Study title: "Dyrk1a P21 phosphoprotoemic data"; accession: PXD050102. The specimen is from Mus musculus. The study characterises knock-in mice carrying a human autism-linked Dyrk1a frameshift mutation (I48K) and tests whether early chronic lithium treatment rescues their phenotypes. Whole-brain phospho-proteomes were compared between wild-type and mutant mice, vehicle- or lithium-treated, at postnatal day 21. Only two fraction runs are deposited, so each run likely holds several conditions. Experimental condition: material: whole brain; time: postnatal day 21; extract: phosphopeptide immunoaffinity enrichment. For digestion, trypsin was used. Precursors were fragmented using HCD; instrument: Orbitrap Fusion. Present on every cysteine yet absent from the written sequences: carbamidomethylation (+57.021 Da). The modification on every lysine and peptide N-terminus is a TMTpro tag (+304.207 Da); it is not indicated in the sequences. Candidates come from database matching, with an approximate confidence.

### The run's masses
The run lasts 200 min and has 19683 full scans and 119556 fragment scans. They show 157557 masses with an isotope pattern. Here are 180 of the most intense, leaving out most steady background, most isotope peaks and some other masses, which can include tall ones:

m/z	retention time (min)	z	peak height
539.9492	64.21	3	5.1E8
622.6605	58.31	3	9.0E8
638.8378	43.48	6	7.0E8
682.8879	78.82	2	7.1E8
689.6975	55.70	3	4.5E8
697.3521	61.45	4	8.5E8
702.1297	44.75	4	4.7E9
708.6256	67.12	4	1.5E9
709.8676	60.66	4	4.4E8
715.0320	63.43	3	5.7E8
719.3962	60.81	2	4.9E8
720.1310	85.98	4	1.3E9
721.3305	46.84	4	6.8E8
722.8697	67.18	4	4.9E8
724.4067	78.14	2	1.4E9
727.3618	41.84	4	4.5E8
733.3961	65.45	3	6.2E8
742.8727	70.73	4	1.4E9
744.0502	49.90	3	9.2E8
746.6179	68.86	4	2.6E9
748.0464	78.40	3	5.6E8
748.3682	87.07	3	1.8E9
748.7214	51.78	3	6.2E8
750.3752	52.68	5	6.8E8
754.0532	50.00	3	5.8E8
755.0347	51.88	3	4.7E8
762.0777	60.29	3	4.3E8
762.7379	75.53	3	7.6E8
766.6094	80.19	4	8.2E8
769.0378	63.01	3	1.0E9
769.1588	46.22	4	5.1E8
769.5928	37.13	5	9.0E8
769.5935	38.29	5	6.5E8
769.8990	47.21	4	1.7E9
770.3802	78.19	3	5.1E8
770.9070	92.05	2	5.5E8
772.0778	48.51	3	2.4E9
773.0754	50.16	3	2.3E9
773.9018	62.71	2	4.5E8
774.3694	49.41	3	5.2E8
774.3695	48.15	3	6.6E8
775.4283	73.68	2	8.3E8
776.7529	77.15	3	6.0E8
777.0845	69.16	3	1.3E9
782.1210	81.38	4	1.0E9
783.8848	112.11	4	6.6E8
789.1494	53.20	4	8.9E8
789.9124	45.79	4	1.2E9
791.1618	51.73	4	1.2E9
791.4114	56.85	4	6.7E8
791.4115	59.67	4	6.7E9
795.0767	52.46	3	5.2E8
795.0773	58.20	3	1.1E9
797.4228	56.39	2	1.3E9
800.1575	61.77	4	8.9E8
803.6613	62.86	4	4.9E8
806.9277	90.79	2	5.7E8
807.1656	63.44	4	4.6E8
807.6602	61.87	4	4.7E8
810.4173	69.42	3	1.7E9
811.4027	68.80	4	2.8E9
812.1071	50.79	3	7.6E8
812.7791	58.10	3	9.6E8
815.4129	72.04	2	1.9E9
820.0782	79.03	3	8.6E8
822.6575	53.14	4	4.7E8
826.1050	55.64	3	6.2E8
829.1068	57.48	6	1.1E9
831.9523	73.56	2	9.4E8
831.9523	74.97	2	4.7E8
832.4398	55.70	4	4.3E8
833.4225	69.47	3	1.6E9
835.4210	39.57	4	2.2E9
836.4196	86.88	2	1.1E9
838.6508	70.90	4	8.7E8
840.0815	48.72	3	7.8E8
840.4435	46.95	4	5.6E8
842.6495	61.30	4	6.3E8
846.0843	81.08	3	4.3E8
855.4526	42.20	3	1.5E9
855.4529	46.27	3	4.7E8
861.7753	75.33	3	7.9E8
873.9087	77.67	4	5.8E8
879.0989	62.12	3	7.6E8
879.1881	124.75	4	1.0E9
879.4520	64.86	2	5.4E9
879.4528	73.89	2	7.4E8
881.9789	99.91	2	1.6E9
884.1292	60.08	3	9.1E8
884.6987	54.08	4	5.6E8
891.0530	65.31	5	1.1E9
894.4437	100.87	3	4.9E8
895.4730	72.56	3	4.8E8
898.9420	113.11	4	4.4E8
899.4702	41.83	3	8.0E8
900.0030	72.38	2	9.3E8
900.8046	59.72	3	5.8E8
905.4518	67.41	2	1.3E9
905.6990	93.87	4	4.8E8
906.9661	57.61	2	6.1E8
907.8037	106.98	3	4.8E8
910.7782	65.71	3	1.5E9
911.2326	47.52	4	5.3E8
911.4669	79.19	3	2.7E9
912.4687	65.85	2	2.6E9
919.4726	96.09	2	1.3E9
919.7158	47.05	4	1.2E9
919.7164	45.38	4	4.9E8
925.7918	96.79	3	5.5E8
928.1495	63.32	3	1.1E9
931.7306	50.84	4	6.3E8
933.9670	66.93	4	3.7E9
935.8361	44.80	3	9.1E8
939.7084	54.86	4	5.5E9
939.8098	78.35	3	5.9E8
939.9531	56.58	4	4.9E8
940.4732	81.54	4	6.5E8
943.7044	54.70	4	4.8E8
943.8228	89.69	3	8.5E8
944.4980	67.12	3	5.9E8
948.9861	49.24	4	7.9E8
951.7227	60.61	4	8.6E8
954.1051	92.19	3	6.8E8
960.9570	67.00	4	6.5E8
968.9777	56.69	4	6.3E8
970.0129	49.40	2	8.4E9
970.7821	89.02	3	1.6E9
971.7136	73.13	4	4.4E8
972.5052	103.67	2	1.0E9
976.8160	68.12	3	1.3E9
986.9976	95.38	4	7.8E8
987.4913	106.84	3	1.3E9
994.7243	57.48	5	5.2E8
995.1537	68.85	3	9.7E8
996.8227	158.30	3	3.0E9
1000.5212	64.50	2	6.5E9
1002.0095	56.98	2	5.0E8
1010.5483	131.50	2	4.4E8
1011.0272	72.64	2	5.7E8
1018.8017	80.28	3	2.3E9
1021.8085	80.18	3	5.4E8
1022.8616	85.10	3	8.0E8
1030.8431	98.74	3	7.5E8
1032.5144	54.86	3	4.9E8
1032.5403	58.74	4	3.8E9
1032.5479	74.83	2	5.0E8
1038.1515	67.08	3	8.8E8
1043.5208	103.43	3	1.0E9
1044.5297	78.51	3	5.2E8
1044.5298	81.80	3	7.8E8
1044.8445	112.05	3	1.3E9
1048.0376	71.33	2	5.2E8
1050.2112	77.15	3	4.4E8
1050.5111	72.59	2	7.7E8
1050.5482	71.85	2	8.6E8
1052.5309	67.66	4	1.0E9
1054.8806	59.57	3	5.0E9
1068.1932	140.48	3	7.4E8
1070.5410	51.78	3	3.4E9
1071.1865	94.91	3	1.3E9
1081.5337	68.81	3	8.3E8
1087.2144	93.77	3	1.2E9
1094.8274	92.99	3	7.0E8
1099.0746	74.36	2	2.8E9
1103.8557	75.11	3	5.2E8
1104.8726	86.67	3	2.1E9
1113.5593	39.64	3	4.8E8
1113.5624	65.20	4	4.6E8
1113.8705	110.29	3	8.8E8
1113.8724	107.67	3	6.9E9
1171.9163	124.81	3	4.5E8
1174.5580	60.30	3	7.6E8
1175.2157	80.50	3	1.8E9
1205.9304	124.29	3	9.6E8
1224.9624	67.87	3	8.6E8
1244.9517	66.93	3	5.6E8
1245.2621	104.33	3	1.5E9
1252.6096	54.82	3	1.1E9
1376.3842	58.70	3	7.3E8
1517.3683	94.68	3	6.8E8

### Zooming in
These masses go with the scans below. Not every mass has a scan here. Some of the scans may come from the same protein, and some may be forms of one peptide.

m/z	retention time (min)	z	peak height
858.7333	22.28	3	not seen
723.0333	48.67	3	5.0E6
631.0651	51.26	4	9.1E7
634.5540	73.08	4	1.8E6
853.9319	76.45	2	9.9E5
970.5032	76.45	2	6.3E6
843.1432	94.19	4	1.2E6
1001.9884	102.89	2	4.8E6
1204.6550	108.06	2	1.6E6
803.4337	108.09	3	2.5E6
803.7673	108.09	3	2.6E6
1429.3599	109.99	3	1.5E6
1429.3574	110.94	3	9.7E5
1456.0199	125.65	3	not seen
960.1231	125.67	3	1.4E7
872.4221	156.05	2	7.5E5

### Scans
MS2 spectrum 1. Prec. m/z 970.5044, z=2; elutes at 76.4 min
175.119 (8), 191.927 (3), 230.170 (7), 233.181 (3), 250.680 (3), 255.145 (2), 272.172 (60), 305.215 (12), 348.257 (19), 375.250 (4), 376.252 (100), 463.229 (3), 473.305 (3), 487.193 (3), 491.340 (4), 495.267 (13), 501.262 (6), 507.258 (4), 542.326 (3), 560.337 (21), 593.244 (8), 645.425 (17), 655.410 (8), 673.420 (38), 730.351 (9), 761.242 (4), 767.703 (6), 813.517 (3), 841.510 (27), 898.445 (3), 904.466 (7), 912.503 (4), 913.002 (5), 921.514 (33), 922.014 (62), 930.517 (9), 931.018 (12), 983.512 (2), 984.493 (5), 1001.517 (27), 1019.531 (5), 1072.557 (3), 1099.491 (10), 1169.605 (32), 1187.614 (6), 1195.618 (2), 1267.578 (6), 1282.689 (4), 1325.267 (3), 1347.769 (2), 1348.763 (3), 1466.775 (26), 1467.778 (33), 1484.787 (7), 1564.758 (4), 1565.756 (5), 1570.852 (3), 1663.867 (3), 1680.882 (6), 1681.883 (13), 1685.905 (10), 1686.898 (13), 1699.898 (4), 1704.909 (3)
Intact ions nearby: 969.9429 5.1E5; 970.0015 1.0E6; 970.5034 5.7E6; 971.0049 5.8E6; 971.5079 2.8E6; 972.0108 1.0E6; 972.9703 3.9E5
Peak annotations: 175.12 y1 +R, 272.17 y2 +P, 593.24 y5 +PGS[Phospho], 1099.49 y11, 1267.58 y13 +PA, 1564.76 y16 +PSL, 376.25 b1 +A, 473.31 b2 +P, 560.34 b3 +S, 673.42 b4 +L, 841.51 b6 +PA, 1347.77 b12, 255.15 y2-NH3, 495.27 y5-H3PO4, 904.47 y10-H3PO4, 1001.52 y11-H3PO4, 501.26 y11-H3PO4^2, 1072.56 y12-H3PO4, 1169.61 y13-H3PO4, 1282.69 y14-H3PO4, 1466.78 y16-H3PO4, 542.33 b3-H2O, 655.41 b4-H2O, 1570.85 b15-H3PO4, 348.26 a1, 645.43 a4, 813.52 a6, 921.51 precursor-H3PO4^2, 507.26 int PPPSGA, 305.22 tag ion, 922.01 precursor-H3PO4^2 M+1, 1348.76 b12 M+1, 1467.78 y16-H3PO4 M+1, 1565.76 y16 M+1
ID: APSLPAPPPSGAPGS[Phospho]PR
Reliability: 0.99
From: Ankyrin repeat domain 34A (Ankrd34a, B2RW11)

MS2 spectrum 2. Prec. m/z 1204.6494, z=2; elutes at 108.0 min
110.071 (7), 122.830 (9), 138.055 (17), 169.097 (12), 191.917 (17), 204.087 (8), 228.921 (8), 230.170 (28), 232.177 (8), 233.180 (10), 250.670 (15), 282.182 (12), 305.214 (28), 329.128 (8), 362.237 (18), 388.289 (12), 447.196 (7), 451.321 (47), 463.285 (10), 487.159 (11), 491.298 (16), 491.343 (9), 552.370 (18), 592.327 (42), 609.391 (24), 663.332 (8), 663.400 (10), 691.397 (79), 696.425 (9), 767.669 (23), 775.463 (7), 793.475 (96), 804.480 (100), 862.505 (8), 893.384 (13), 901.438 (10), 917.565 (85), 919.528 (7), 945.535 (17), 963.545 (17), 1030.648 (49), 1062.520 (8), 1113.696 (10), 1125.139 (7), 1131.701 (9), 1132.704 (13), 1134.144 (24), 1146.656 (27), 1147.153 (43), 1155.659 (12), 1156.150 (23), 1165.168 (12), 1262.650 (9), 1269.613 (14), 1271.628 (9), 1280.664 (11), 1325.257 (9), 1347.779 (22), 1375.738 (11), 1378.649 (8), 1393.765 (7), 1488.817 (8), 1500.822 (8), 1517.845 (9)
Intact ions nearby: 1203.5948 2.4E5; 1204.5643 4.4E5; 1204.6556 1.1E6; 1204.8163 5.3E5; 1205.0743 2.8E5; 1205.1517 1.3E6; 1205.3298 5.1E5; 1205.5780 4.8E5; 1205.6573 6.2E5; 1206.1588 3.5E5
Peak annotations: 451.32 y1 +K, 552.37 y2 +T, 609.39 y3 +G, 696.43 y4 +S, 793.48 y5 +P, 1378.65 y10, 362.24 b1 +G, 463.29 b2 +T, 592.33 b3 +E, 691.40 b4 +V, 804.48 b5 +I, 917.57 b6 +I, 1030.65 b7 +I, 1131.70 b8 +T, 1347.78 b10 +TD, 775.46 y5-H2O, 862.51 y6-H3PO4, 963.55 y7-H3PO4, 1280.66 y10-H3PO4, 1393.77 y11-H3PO4, 1113.70 b8-H2O, 1517.85 b12-H3PO4, 663.40 a4, 1155.66 precursor-H3PO4^2, 305.21 tag ion, 1132.70 b8 M+1
ID: GTEVIIITTDTS[Phospho]PSGTK
Reliability: 0.98
From: Ankyrin repeat domain 34A (Ankrd34a, B2RW11)

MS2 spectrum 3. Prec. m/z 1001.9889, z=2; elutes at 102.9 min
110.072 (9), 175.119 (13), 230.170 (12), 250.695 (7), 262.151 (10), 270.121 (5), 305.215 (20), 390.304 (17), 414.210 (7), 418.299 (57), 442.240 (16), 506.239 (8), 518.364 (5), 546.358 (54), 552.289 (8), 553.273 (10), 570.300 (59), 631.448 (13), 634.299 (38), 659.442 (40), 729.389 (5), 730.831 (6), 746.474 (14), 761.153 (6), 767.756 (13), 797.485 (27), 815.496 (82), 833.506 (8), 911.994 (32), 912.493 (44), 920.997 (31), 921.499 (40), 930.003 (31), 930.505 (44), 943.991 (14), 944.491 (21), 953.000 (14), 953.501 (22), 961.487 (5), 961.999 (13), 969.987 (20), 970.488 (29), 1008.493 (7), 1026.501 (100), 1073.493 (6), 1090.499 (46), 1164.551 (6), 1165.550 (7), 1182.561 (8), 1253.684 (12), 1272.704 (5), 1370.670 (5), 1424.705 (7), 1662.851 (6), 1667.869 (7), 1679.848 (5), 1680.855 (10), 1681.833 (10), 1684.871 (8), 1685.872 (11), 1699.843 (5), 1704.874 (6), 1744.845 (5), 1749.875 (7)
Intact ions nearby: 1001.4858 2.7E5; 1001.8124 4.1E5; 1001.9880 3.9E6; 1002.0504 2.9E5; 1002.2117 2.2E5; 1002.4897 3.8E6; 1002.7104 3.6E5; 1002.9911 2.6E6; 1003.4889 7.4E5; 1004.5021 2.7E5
Peak annotations: 175.12 y1 +R, 262.15 y2 +S, 506.24 y4 +PM[Oxidation], 634.30 y5 +Q, 1090.50 y9, 418.30 b1 +L, 546.36 b2 +Q, 659.44 b3 +I, 746.47 b4 +S, 442.24 y4-CH4SO, 570.30 y5-CH4SO, 1026.50 y9-CH4SO, 815.50 b5-H3PO4, 390.30 a1, 518.36 a2, 631.45 a3, 953.00 precursor-H3PO4^2, 969.99 precursor-CH4SO^2, 305.22 tag ion, 953.50 precursor-H3PO4^2 M+1, 970.49 precursor-CH4SO^2 M+1
ID: LQISS[Phospho]PPFDQPM[Oxidation]SR
Reliability: 0.99
From: Cyclin-dependent kinase 17 (Cdk17, Q8K0D0)

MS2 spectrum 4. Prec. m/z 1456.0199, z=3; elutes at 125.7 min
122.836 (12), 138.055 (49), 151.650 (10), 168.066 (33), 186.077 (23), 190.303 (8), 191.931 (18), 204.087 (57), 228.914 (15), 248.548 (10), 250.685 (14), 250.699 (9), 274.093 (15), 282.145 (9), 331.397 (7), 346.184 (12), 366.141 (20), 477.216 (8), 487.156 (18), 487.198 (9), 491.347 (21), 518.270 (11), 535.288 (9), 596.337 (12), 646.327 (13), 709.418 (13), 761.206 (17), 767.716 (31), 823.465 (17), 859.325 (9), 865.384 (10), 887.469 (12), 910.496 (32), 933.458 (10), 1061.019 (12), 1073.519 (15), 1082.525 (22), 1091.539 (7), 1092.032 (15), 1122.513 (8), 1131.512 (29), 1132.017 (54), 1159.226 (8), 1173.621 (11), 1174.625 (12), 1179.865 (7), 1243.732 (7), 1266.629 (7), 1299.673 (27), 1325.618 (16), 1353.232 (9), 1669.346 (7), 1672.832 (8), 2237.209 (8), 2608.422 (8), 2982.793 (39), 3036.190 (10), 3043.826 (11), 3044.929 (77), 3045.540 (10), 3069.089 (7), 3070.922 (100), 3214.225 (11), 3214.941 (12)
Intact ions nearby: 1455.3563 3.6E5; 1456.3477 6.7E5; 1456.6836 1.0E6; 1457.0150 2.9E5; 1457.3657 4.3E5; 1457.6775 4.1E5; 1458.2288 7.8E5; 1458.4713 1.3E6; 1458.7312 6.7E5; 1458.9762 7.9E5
Peak annotations: 346.18 y4, 518.27 y6 +TA, 646.33 y7 +Q, 887.47 y9 +QL, 1299.67 y13, 1131.51 y22^2, 596.34 b2 +QY, 709.42 b3 +L, 823.47 b4 +N, 910.50 b5 +S, 1082.53 y22-H3PO4^2, 1122.51 y22-H2O^2, 1173.62 b8-H3PO4, 1132.02 y22^2 M+1, 1174.63 b8-H3PO4 M+1
ID: QYLNSPPS[Phospho]PGVEDPAPAPPSPGVCTS[Phospho]PSEVQLQTAGGGR
Reliability: 0.60
Not ruled out: QYLNSPPS[Phospho]PGVEDPAPAPPS[Phospho]PGVCTSPSEVQLQTAGGGR, probability 0.15; QYLNSPPS[Phospho]PGVEDPAPAPPSPGVCT[Phospho]SPSEVQLQTAGGGR, probability 0.05
From: Ankyrin repeat domain 34A (Ankrd34a, B2RW11), if the peptide is right

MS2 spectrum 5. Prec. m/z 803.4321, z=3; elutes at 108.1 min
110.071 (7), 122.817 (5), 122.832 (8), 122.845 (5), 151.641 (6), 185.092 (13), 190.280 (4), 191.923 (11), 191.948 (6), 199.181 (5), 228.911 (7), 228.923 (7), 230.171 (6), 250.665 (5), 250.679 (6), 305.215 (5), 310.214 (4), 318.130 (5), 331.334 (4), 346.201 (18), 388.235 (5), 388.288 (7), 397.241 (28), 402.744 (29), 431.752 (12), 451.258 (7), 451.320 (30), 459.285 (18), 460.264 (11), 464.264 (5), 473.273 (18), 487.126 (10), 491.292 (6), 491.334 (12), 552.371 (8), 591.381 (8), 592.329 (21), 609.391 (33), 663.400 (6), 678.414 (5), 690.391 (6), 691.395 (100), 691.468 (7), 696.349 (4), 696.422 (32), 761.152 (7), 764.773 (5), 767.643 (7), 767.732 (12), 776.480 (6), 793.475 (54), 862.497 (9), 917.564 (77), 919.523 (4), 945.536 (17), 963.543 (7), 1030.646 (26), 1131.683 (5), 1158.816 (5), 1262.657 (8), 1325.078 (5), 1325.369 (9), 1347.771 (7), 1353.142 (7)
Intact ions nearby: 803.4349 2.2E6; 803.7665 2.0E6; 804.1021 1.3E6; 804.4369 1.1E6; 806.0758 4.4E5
Same neutral mass as scan 2, at another charge and at about the same time. Shared peaks include that scan's b6, b7, b10, y1, y2, y3, y4 and y5.
Peak annotations: 451.32 y1 +K, 552.37 y2 +T, 609.39 y3 +G, 696.42 y4 +S, 793.48 y5 +P, 397.24 y5^2, 592.33 b3 +GTE, 691.40 b4 +V, 917.56 b6 +II, 1030.65 b7 +I, 1347.77 b10 +TTD, 591.38 y3-H2O, 678.41 y4-H2O, 388.24 y5-H2O^2, 862.50 y6-H3PO4, 431.75 y6-H3PO4^2, 963.54 y7-H3PO4, 663.40 a4, 185.09 int PS, 318.13 int TTD, 305.22 tag ion
ID: GTEVIIITTDTS[Phospho]PSGTK
Reliability: 0.98
From: Ankyrin repeat domain 34A (Ankrd34a, B2RW11)

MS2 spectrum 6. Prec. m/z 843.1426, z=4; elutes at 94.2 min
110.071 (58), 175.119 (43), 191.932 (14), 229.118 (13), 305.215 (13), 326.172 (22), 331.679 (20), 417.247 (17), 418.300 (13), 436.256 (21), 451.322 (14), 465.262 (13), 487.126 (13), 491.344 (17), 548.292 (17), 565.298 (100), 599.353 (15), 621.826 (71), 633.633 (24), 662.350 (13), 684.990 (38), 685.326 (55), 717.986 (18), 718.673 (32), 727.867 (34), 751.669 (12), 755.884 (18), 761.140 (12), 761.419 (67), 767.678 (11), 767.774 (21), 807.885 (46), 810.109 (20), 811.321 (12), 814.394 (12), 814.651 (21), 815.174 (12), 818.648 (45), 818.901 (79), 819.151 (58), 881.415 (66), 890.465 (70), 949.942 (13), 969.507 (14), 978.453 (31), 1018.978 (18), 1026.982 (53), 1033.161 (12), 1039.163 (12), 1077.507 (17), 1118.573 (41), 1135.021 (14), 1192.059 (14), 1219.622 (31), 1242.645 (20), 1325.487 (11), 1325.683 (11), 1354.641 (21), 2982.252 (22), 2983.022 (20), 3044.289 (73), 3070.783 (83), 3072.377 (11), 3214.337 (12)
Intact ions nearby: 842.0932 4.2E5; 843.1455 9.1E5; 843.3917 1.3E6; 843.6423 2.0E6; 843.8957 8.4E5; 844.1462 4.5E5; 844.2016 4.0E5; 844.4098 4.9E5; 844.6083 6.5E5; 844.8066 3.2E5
Peak annotations: 175.12 y1 +R, 417.25 y3 +LE, 436.26 b1 +M, 565.30 b2 +E, 662.35 b3 +P, 761.42 b4 +V, 890.47 b5 +E, 1118.57 b7 +LD, 1219.62 b8 +T, 755.88 b11^2 +PGH, 599.35 y5-H3PO4, 465.26 y8-H3PO4^2, 1242.65 y11-H3PO4, 621.83 y11-H3PO4^2, 727.87 y13-H3PO4^2, 807.89 y14-H3PO4^2, 881.42 y15-H3PO4^2, 949.94 y16-H3PO4^2, 978.45 y17-H3PO4^2, 1026.98 y18-H3PO4^2, 1077.51 y19-H3PO4^2, 1135.02 y20-H3PO4^2, 818.65 precursor-H3PO4^4, 229.12 int VE, 326.17 int EPV, 110.07 immonium H, 305.22 tag ion, 818.90 precursor-H3PO4^4 M+1, 819.15 precursor-H3PO4^4 M+2
ID: MEPVELDTPGHFCPDSPESSRLS[Phospho]LER
Reliability: 0.75
Not ruled out: MEPVELDTPGHFCPDSPESS[Phospho]RLSLER, probability 0.10; MEPVELDTPGHFCPDSPES[Phospho]SRLSLER, probability 0.10
From: Ankyrin repeat domain 34A (Ankrd34a, B2RW11)

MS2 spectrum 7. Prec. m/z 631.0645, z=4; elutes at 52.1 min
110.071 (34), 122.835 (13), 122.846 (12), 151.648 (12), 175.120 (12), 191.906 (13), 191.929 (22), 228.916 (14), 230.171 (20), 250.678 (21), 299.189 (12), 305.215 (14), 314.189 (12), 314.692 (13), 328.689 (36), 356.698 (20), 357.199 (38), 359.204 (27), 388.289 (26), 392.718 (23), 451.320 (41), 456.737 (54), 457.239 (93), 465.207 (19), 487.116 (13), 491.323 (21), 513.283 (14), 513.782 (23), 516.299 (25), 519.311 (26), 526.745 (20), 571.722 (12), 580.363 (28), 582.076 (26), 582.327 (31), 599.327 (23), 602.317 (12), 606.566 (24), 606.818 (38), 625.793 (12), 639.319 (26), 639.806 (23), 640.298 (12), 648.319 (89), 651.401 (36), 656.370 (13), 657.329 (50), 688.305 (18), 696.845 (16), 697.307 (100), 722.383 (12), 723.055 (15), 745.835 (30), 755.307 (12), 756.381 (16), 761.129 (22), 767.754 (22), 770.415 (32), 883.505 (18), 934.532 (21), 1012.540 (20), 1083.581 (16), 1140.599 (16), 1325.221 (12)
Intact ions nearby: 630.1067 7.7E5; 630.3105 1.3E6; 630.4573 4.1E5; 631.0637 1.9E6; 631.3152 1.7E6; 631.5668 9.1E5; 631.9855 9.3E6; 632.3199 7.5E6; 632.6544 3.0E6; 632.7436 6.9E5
Peak annotations: 451.32 y1 +K, 580.36 y2 +E, 651.40 y3 +A, 934.53 y5 +PW, 516.30 y6^2 +P, 526.75 b6^2, 697.31 b9^2 +PED, 465.21 b9^3, 745.84 b10^2 +P, 648.32 b9-H3PO4^2, 688.31 b9-H2O^2, 696.85 b10-H3PO4^2, 606.57 precursor-H3PO4^4, 110.07 immonium H, 305.22 tag ion, 606.82 precursor-H3PO4^4 M+1
ID: RHS[Phospho]TEGPEDPPPWAEK
Reliability: 0.60
Not ruled out: RHST[Phospho]EGPEDPPPWAEK, probability 0.40
From: Ankyrin repeat domain 34A (Ankrd34a, B2RW11)

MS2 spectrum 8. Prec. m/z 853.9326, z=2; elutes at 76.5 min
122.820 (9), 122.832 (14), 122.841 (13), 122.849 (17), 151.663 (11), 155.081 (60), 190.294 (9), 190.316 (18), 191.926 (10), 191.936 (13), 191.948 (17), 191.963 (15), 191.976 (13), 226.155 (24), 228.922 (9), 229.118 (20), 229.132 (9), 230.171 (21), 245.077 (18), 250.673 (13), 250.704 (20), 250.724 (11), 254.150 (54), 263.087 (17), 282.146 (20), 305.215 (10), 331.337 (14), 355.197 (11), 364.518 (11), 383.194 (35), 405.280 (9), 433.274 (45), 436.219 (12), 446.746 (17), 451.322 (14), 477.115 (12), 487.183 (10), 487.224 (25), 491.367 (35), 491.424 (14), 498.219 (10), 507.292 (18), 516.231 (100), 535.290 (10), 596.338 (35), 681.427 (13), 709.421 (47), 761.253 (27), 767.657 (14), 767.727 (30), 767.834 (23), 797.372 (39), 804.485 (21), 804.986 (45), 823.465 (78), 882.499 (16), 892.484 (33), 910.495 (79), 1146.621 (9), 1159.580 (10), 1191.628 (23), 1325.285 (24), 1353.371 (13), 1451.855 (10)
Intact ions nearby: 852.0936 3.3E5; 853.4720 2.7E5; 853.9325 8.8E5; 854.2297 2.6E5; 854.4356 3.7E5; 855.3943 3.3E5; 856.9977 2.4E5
Peak annotations: 263.09 y2 +ED, 516.23 y5 +PGV, 797.37 y8 +PPS, 433.27 b1 +Q, 596.34 b2 +Y, 709.42 b3 +L, 823.47 b4 +N, 910.50 b5 +S, 1191.63 b8 +PPS, 245.08 y2-H2O, 498.22 y5-H2O, 892.48 b5-H2O, 405.28 a1, 681.43 a3, 882.50 a5, 254.15 int PGV, 282.15 int SPP, 383.19 int PGVE, 436.22 int PPSPG, 535.29 int PPSPGV, 305.22 tag ion
ID: QYLNSPPSPGVED
Reliability: 0.99
From: Ankyrin repeat domain 34A (Ankrd34a, B2RW11)

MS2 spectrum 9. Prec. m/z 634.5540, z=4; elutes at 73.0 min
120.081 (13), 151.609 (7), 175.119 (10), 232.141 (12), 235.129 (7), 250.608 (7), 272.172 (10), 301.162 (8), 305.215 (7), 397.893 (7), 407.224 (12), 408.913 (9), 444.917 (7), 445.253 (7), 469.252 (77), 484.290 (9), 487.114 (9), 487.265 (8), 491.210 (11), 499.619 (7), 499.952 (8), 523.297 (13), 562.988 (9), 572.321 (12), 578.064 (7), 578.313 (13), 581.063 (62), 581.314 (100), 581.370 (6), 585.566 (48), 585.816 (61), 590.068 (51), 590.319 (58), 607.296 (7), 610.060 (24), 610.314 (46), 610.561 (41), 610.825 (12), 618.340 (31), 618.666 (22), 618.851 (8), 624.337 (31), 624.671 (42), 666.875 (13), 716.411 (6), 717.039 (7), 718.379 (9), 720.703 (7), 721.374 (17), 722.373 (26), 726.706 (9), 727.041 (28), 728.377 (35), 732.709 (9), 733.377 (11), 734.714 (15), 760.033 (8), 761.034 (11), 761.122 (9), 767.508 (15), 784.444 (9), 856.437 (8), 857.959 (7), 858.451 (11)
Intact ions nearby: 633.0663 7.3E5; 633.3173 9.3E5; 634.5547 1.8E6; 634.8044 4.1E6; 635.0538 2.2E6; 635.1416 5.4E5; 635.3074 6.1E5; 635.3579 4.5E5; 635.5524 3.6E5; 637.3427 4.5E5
Peak annotations: 175.12 y1 +R, 232.14 y2 +G, 484.29 b3^2 +DKD, 499.62 b7^3, 784.44 b8^2 +A, 523.30 b8^3, 572.32 b9^3 +F, 301.16 y3-H3PO4, 469.25 y5-H3PO4, 235.13 y5-H3PO4^2, 666.88 b6-NH3^2, 610.06 precursor-H3PO4^4, 120.08 immonium F, 305.22 tag ion, 499.95 b7^3 M+1, 610.31 precursor-H3PO4^4 M+1, 610.56 precursor-H3PO4^4 M+2
ID: DKDREPFAFSS[Phospho]PAS[Phospho]GR
Reliability: 0.75
Not ruled out: DKDREPFAFS[Phospho]SPAS[Phospho]GR, probability 0.10; DKDREPFAFS[Phospho]S[Phospho]PASGR, probability 0.05
From: Transcription initiation factor TFIID subunit 2 (Taf2, Q8C176)

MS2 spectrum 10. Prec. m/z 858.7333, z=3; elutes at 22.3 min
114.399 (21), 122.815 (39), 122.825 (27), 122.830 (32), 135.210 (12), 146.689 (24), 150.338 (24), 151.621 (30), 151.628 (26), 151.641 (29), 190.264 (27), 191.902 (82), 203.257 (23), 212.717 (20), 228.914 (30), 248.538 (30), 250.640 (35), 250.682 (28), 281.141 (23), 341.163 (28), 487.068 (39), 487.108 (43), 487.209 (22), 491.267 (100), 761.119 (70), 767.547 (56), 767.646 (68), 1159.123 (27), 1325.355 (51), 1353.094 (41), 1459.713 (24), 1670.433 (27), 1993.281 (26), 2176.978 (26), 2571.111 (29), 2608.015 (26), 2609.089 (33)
Peak annotations: -
ID: not identified

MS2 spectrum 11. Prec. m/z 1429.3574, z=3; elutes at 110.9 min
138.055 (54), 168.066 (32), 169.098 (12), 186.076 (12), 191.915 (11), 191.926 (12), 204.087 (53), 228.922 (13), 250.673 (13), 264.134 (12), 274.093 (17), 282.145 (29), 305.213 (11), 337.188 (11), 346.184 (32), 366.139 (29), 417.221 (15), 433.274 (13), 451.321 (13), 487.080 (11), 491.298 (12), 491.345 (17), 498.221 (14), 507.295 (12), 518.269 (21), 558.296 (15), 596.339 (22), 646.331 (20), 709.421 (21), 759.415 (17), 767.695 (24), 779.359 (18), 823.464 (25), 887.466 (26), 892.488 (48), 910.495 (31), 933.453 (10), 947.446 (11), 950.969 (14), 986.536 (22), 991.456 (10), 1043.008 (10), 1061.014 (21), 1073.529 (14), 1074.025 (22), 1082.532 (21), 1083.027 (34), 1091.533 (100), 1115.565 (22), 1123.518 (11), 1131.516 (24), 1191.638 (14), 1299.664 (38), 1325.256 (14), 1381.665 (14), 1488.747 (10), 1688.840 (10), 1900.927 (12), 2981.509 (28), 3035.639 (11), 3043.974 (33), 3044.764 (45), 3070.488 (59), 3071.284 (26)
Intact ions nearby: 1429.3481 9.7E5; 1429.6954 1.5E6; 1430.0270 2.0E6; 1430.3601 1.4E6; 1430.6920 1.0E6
Against scan 8, the neutral mass is about 2579.20 Da heavier. Shared peaks include that scan's b1, b2, b3, b4, b5 and b8.
Peak annotations: 346.18 y4, 417.22 y5 +A, 518.27 y6 +T, 646.33 y7 +Q, 759.42 y8 +L, 887.47 y9 +Q, 986.54 y10 +V, 1115.57 y11 +E, 558.30 y11^2, 1299.66 y13 +PS, 1900.93 y19, 950.97 y19^2, 1131.52 y22^2 +PPS[Phospho], 433.27 b1 +Q, 596.34 b2 +Y, 709.42 b3 +L, 823.46 b4 +N, 910.50 b5 +S, 1191.64 b8 +PPS, 1688.84 b13, 1082.53 y22-H3PO4^2, 892.49 b5-H2O, 264.13 int SPP-H2O, 282.15 int SPP, 337.19 int PAPA, 498.22 int PGVED, 305.21 tag ion, 1083.03 y22-H3PO4^2 M+1
ID: QYLNSPPSPGVEDPAPAPPS[Phospho]PGVCTSPSEVQLQTAGGGR
Reliability: 0.80
Not ruled out: QYLNSPPS[Phospho]PGVEDPAPAPPSPGVCTSPSEVQLQTAGGGR, probability 0.05
From: Ankyrin repeat domain 34A (Ankrd34a, B2RW11)

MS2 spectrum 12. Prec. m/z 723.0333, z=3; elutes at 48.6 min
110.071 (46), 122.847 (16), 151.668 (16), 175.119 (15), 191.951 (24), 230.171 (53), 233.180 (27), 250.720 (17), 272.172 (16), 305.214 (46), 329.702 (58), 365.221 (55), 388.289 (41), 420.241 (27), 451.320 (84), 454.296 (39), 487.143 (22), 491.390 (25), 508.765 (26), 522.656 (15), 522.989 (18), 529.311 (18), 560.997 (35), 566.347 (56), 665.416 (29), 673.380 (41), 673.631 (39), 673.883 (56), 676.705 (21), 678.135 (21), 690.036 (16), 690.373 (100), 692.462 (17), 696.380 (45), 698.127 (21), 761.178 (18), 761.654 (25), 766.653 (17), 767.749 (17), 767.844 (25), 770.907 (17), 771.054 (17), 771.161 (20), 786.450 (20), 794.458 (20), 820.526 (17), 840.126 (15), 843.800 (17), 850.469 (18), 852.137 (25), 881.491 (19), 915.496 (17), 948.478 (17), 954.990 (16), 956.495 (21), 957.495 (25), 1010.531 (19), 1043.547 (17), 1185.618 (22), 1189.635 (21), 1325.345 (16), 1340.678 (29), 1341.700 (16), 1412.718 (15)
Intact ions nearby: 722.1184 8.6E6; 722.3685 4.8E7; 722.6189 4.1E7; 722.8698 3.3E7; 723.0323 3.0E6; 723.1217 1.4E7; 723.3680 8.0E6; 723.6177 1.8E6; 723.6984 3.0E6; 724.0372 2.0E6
Peak annotations: 175.12 y1 +R, 529.31 y5, 786.45 y8 +SGL, 915.50 y9 +E, 1043.55 y10 +Q, 1340.68 y13 +PEA, 329.70 b3-H3PO4^2, 365.22 b4-H3PO4^2, 770.91 b12-H3PO4^2, 690.37 precursor-H3PO4^3, 305.21 tag ion
ID: RNT[Phospho]APEAQESGLPSGLR
Reliability: 0.90
From: Ankyrin repeat domain 34A (Ankrd34a, B2RW11)

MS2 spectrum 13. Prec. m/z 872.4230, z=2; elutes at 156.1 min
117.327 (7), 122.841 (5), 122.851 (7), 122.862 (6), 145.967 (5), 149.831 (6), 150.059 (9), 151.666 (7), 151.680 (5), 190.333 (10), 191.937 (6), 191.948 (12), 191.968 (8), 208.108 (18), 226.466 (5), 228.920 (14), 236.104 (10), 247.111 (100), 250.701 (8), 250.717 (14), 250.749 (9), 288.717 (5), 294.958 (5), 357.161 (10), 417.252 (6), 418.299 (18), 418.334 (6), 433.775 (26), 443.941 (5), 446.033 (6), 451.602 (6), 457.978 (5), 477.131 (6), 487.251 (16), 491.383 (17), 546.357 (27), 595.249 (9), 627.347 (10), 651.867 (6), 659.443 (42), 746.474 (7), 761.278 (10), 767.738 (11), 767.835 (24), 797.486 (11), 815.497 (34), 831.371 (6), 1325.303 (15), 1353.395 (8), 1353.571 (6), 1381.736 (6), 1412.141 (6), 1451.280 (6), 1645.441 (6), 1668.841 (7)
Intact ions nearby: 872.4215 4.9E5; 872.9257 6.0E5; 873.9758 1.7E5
Against scan 3, the neutral mass is about 259.13 Da lighter. Shared peaks include that scan's b1, b2, b3 and b4. Shifted by that mass: scan 3's y4 to 247.11 (y2 here), y9 to 831.37 (y7 here).
Peak annotations: 150.06 y1 +M, 247.11 y2 +P, 831.37 y7, 418.30 b1 +L, 546.36 b2 +Q, 659.44 b3 +I, 746.47 b4 +S, 357.16 y3-H2O, 815.50 b5-H3PO4
ID: LQISS[Phospho]PPFDQPM
Reliability: 0.99
From: Cyclin-dependent kinase 17 (Cdk17, Q8K0D0)

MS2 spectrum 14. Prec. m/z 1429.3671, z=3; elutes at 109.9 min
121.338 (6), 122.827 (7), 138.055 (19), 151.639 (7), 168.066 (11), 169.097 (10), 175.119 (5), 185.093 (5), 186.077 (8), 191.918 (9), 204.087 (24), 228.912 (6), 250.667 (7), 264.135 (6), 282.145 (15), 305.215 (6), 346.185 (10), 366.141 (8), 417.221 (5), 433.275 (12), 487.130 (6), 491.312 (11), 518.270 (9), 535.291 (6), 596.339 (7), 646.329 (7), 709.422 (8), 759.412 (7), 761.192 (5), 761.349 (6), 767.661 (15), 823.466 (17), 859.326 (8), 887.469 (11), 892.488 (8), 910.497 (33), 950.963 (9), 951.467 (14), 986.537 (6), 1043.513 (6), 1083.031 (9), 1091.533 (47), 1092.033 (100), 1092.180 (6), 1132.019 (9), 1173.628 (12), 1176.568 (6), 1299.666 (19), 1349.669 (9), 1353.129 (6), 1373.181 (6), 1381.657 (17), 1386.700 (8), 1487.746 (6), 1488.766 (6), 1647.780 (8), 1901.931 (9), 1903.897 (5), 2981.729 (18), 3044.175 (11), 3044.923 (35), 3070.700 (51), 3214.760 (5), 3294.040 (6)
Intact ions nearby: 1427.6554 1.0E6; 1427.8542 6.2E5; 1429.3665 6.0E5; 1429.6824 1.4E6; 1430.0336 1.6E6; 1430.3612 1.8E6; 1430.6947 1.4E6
Relative to scan 8, this peptide measures about 2579.23 Da heavier. Recurring here: scan 8's b1, b2, b3, b4 and b5.
Peak annotations: 175.12 y1 +R, 346.19 y4 +GGG, 417.22 y5 +A, 518.27 y6 +T, 646.33 y7 +Q, 759.41 y8 +L, 887.47 y9 +Q, 986.54 y10 +V, 1299.67 y13 +PSE, 1386.70 y14 +S, 1487.75 y15 +T, 1647.78 y16 +C, 950.96 y19^2 +PGV, 1091.53 y22^2 +PPS, 1381.66 y28^2, 433.28 b1 +Q, 596.34 b2 +Y, 709.42 b3 +L, 823.47 b4 +N, 910.50 b5 +S, 892.49 b5-H2O, 1173.63 b8-H3PO4, 264.14 int SPP-H2O, 282.15 int SPP, 535.29 int PPSPGV, 305.22 tag ion, 951.47 y19^2 M+1, 1092.03 y22^2 M+1
ID: QYLNSPPS[Phospho]PGVEDPAPAPPSPGVCTSPSEVQLQTAGGGR
Reliability: 0.85
From: Ankyrin repeat domain 34A (Ankrd34a, B2RW11)

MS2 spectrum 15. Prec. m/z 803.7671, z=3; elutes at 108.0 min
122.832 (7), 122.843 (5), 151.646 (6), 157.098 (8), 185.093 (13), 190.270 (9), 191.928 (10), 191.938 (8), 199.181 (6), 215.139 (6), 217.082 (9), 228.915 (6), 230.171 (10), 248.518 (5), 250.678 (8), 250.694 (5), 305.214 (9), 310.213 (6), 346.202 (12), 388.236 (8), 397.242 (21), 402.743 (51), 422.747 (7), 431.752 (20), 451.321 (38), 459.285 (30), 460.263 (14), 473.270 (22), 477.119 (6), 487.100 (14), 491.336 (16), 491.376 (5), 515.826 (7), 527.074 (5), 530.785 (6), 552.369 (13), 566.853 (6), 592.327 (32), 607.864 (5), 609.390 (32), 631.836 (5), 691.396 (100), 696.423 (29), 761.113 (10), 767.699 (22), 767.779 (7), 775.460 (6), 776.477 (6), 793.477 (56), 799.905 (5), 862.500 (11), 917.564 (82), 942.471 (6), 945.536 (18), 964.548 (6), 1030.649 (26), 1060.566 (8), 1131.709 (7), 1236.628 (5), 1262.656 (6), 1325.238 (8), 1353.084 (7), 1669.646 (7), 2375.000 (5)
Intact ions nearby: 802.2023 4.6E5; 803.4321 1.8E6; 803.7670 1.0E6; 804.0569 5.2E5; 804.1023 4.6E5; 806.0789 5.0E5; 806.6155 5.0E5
Peak annotations: 451.32 y1 +K, 552.37 y2 +T, 609.39 y3 +G, 696.42 y4 +S, 793.48 y5 +P, 397.24 y5^2, 592.33 b3 +GTE, 691.40 b4 +V, 917.56 b6 +II, 1030.65 b7 +I, 775.46 y5-H2O, 388.24 y5-H2O^2, 862.50 y6-H3PO4, 942.47 y6-H2O, 431.75 y6-H3PO4^2, 157.10 int PS-CO, 185.09 int PS, 215.14 int IT, 217.08 int TD, 305.21 tag ion
ID: GTEVIIITTDTS[Phospho]PSGTK as its M+1 isotope
Reliability: 0.95
From: Ankyrin repeat domain 34A (Ankrd34a, B2RW11)

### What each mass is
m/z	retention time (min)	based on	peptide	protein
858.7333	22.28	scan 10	not assigned	-
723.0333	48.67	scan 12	RNT[Phospho]APEAQESGLPSGLR	Ankrd34a
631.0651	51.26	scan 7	RHS[Phospho]TEGPEDPPPWAEK (site uncertain)	Ankrd34a
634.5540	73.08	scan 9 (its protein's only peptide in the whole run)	DKDREPFAFSS[Phospho]PAS[Phospho]GR (site uncertain)	Taf2 (rests on one peptide)
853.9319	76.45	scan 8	QYLNSPPSPGVED	Ankrd34a
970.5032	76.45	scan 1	APSLPAPPPSGAPGS[Phospho]PR	Ankrd34a
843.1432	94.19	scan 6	MEPVELDTPGHFCPDSPESSRLS[Phospho]LER (site uncertain)	Ankrd34a
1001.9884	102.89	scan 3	LQISS[Phospho]PPFDQPM[Oxidation]SR	Cdk17
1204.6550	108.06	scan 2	GTEVIIITTDTS[Phospho]PSGTK	Ankrd34a
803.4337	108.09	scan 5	GTEVIIITTDTS[Phospho]PSGTK	Ankrd34a
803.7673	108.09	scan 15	GTEVIIITTDTS[Phospho]PSGTK as its M+1 isotope	Ankrd34a
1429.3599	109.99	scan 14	QYLNSPPS[Phospho]PGVEDPAPAPPSPGVCTSPSEVQLQTAGGGR	Ankrd34a
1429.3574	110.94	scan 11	QYLNSPPSPGVEDPAPAPPS[Phospho]PGVCTSPSEVQLQTAGGGR (site uncertain)	Ankrd34a
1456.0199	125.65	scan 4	QYLNSPPS[Phospho]PGVEDPAPAPPSPGVCTS[Phospho]PSEVQLQTAGGGR (uncertain)	Ankrd34a, if the peptide is right
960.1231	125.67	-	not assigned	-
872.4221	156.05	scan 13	LQISS[Phospho]PPFDQPM	Cdk17

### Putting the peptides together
- Scans 1, 2, 5, 6, 7, 8, 11, 12, 14 and 15: 7 peptides of Ankyrin repeat domain 34A (Ankrd34a, B2RW11). These scans cover residues 138-154, 158-196, 288-303, 313-329, 335-360 and 446-462 of its 495 residues. Scan 4 may belong here too.
- Scans 3 and 13: 2 peptides of Cyclin-dependent kinase 17 (Cdk17, Q8K0D0). These scans cover residues 161-174 of its 523 residues.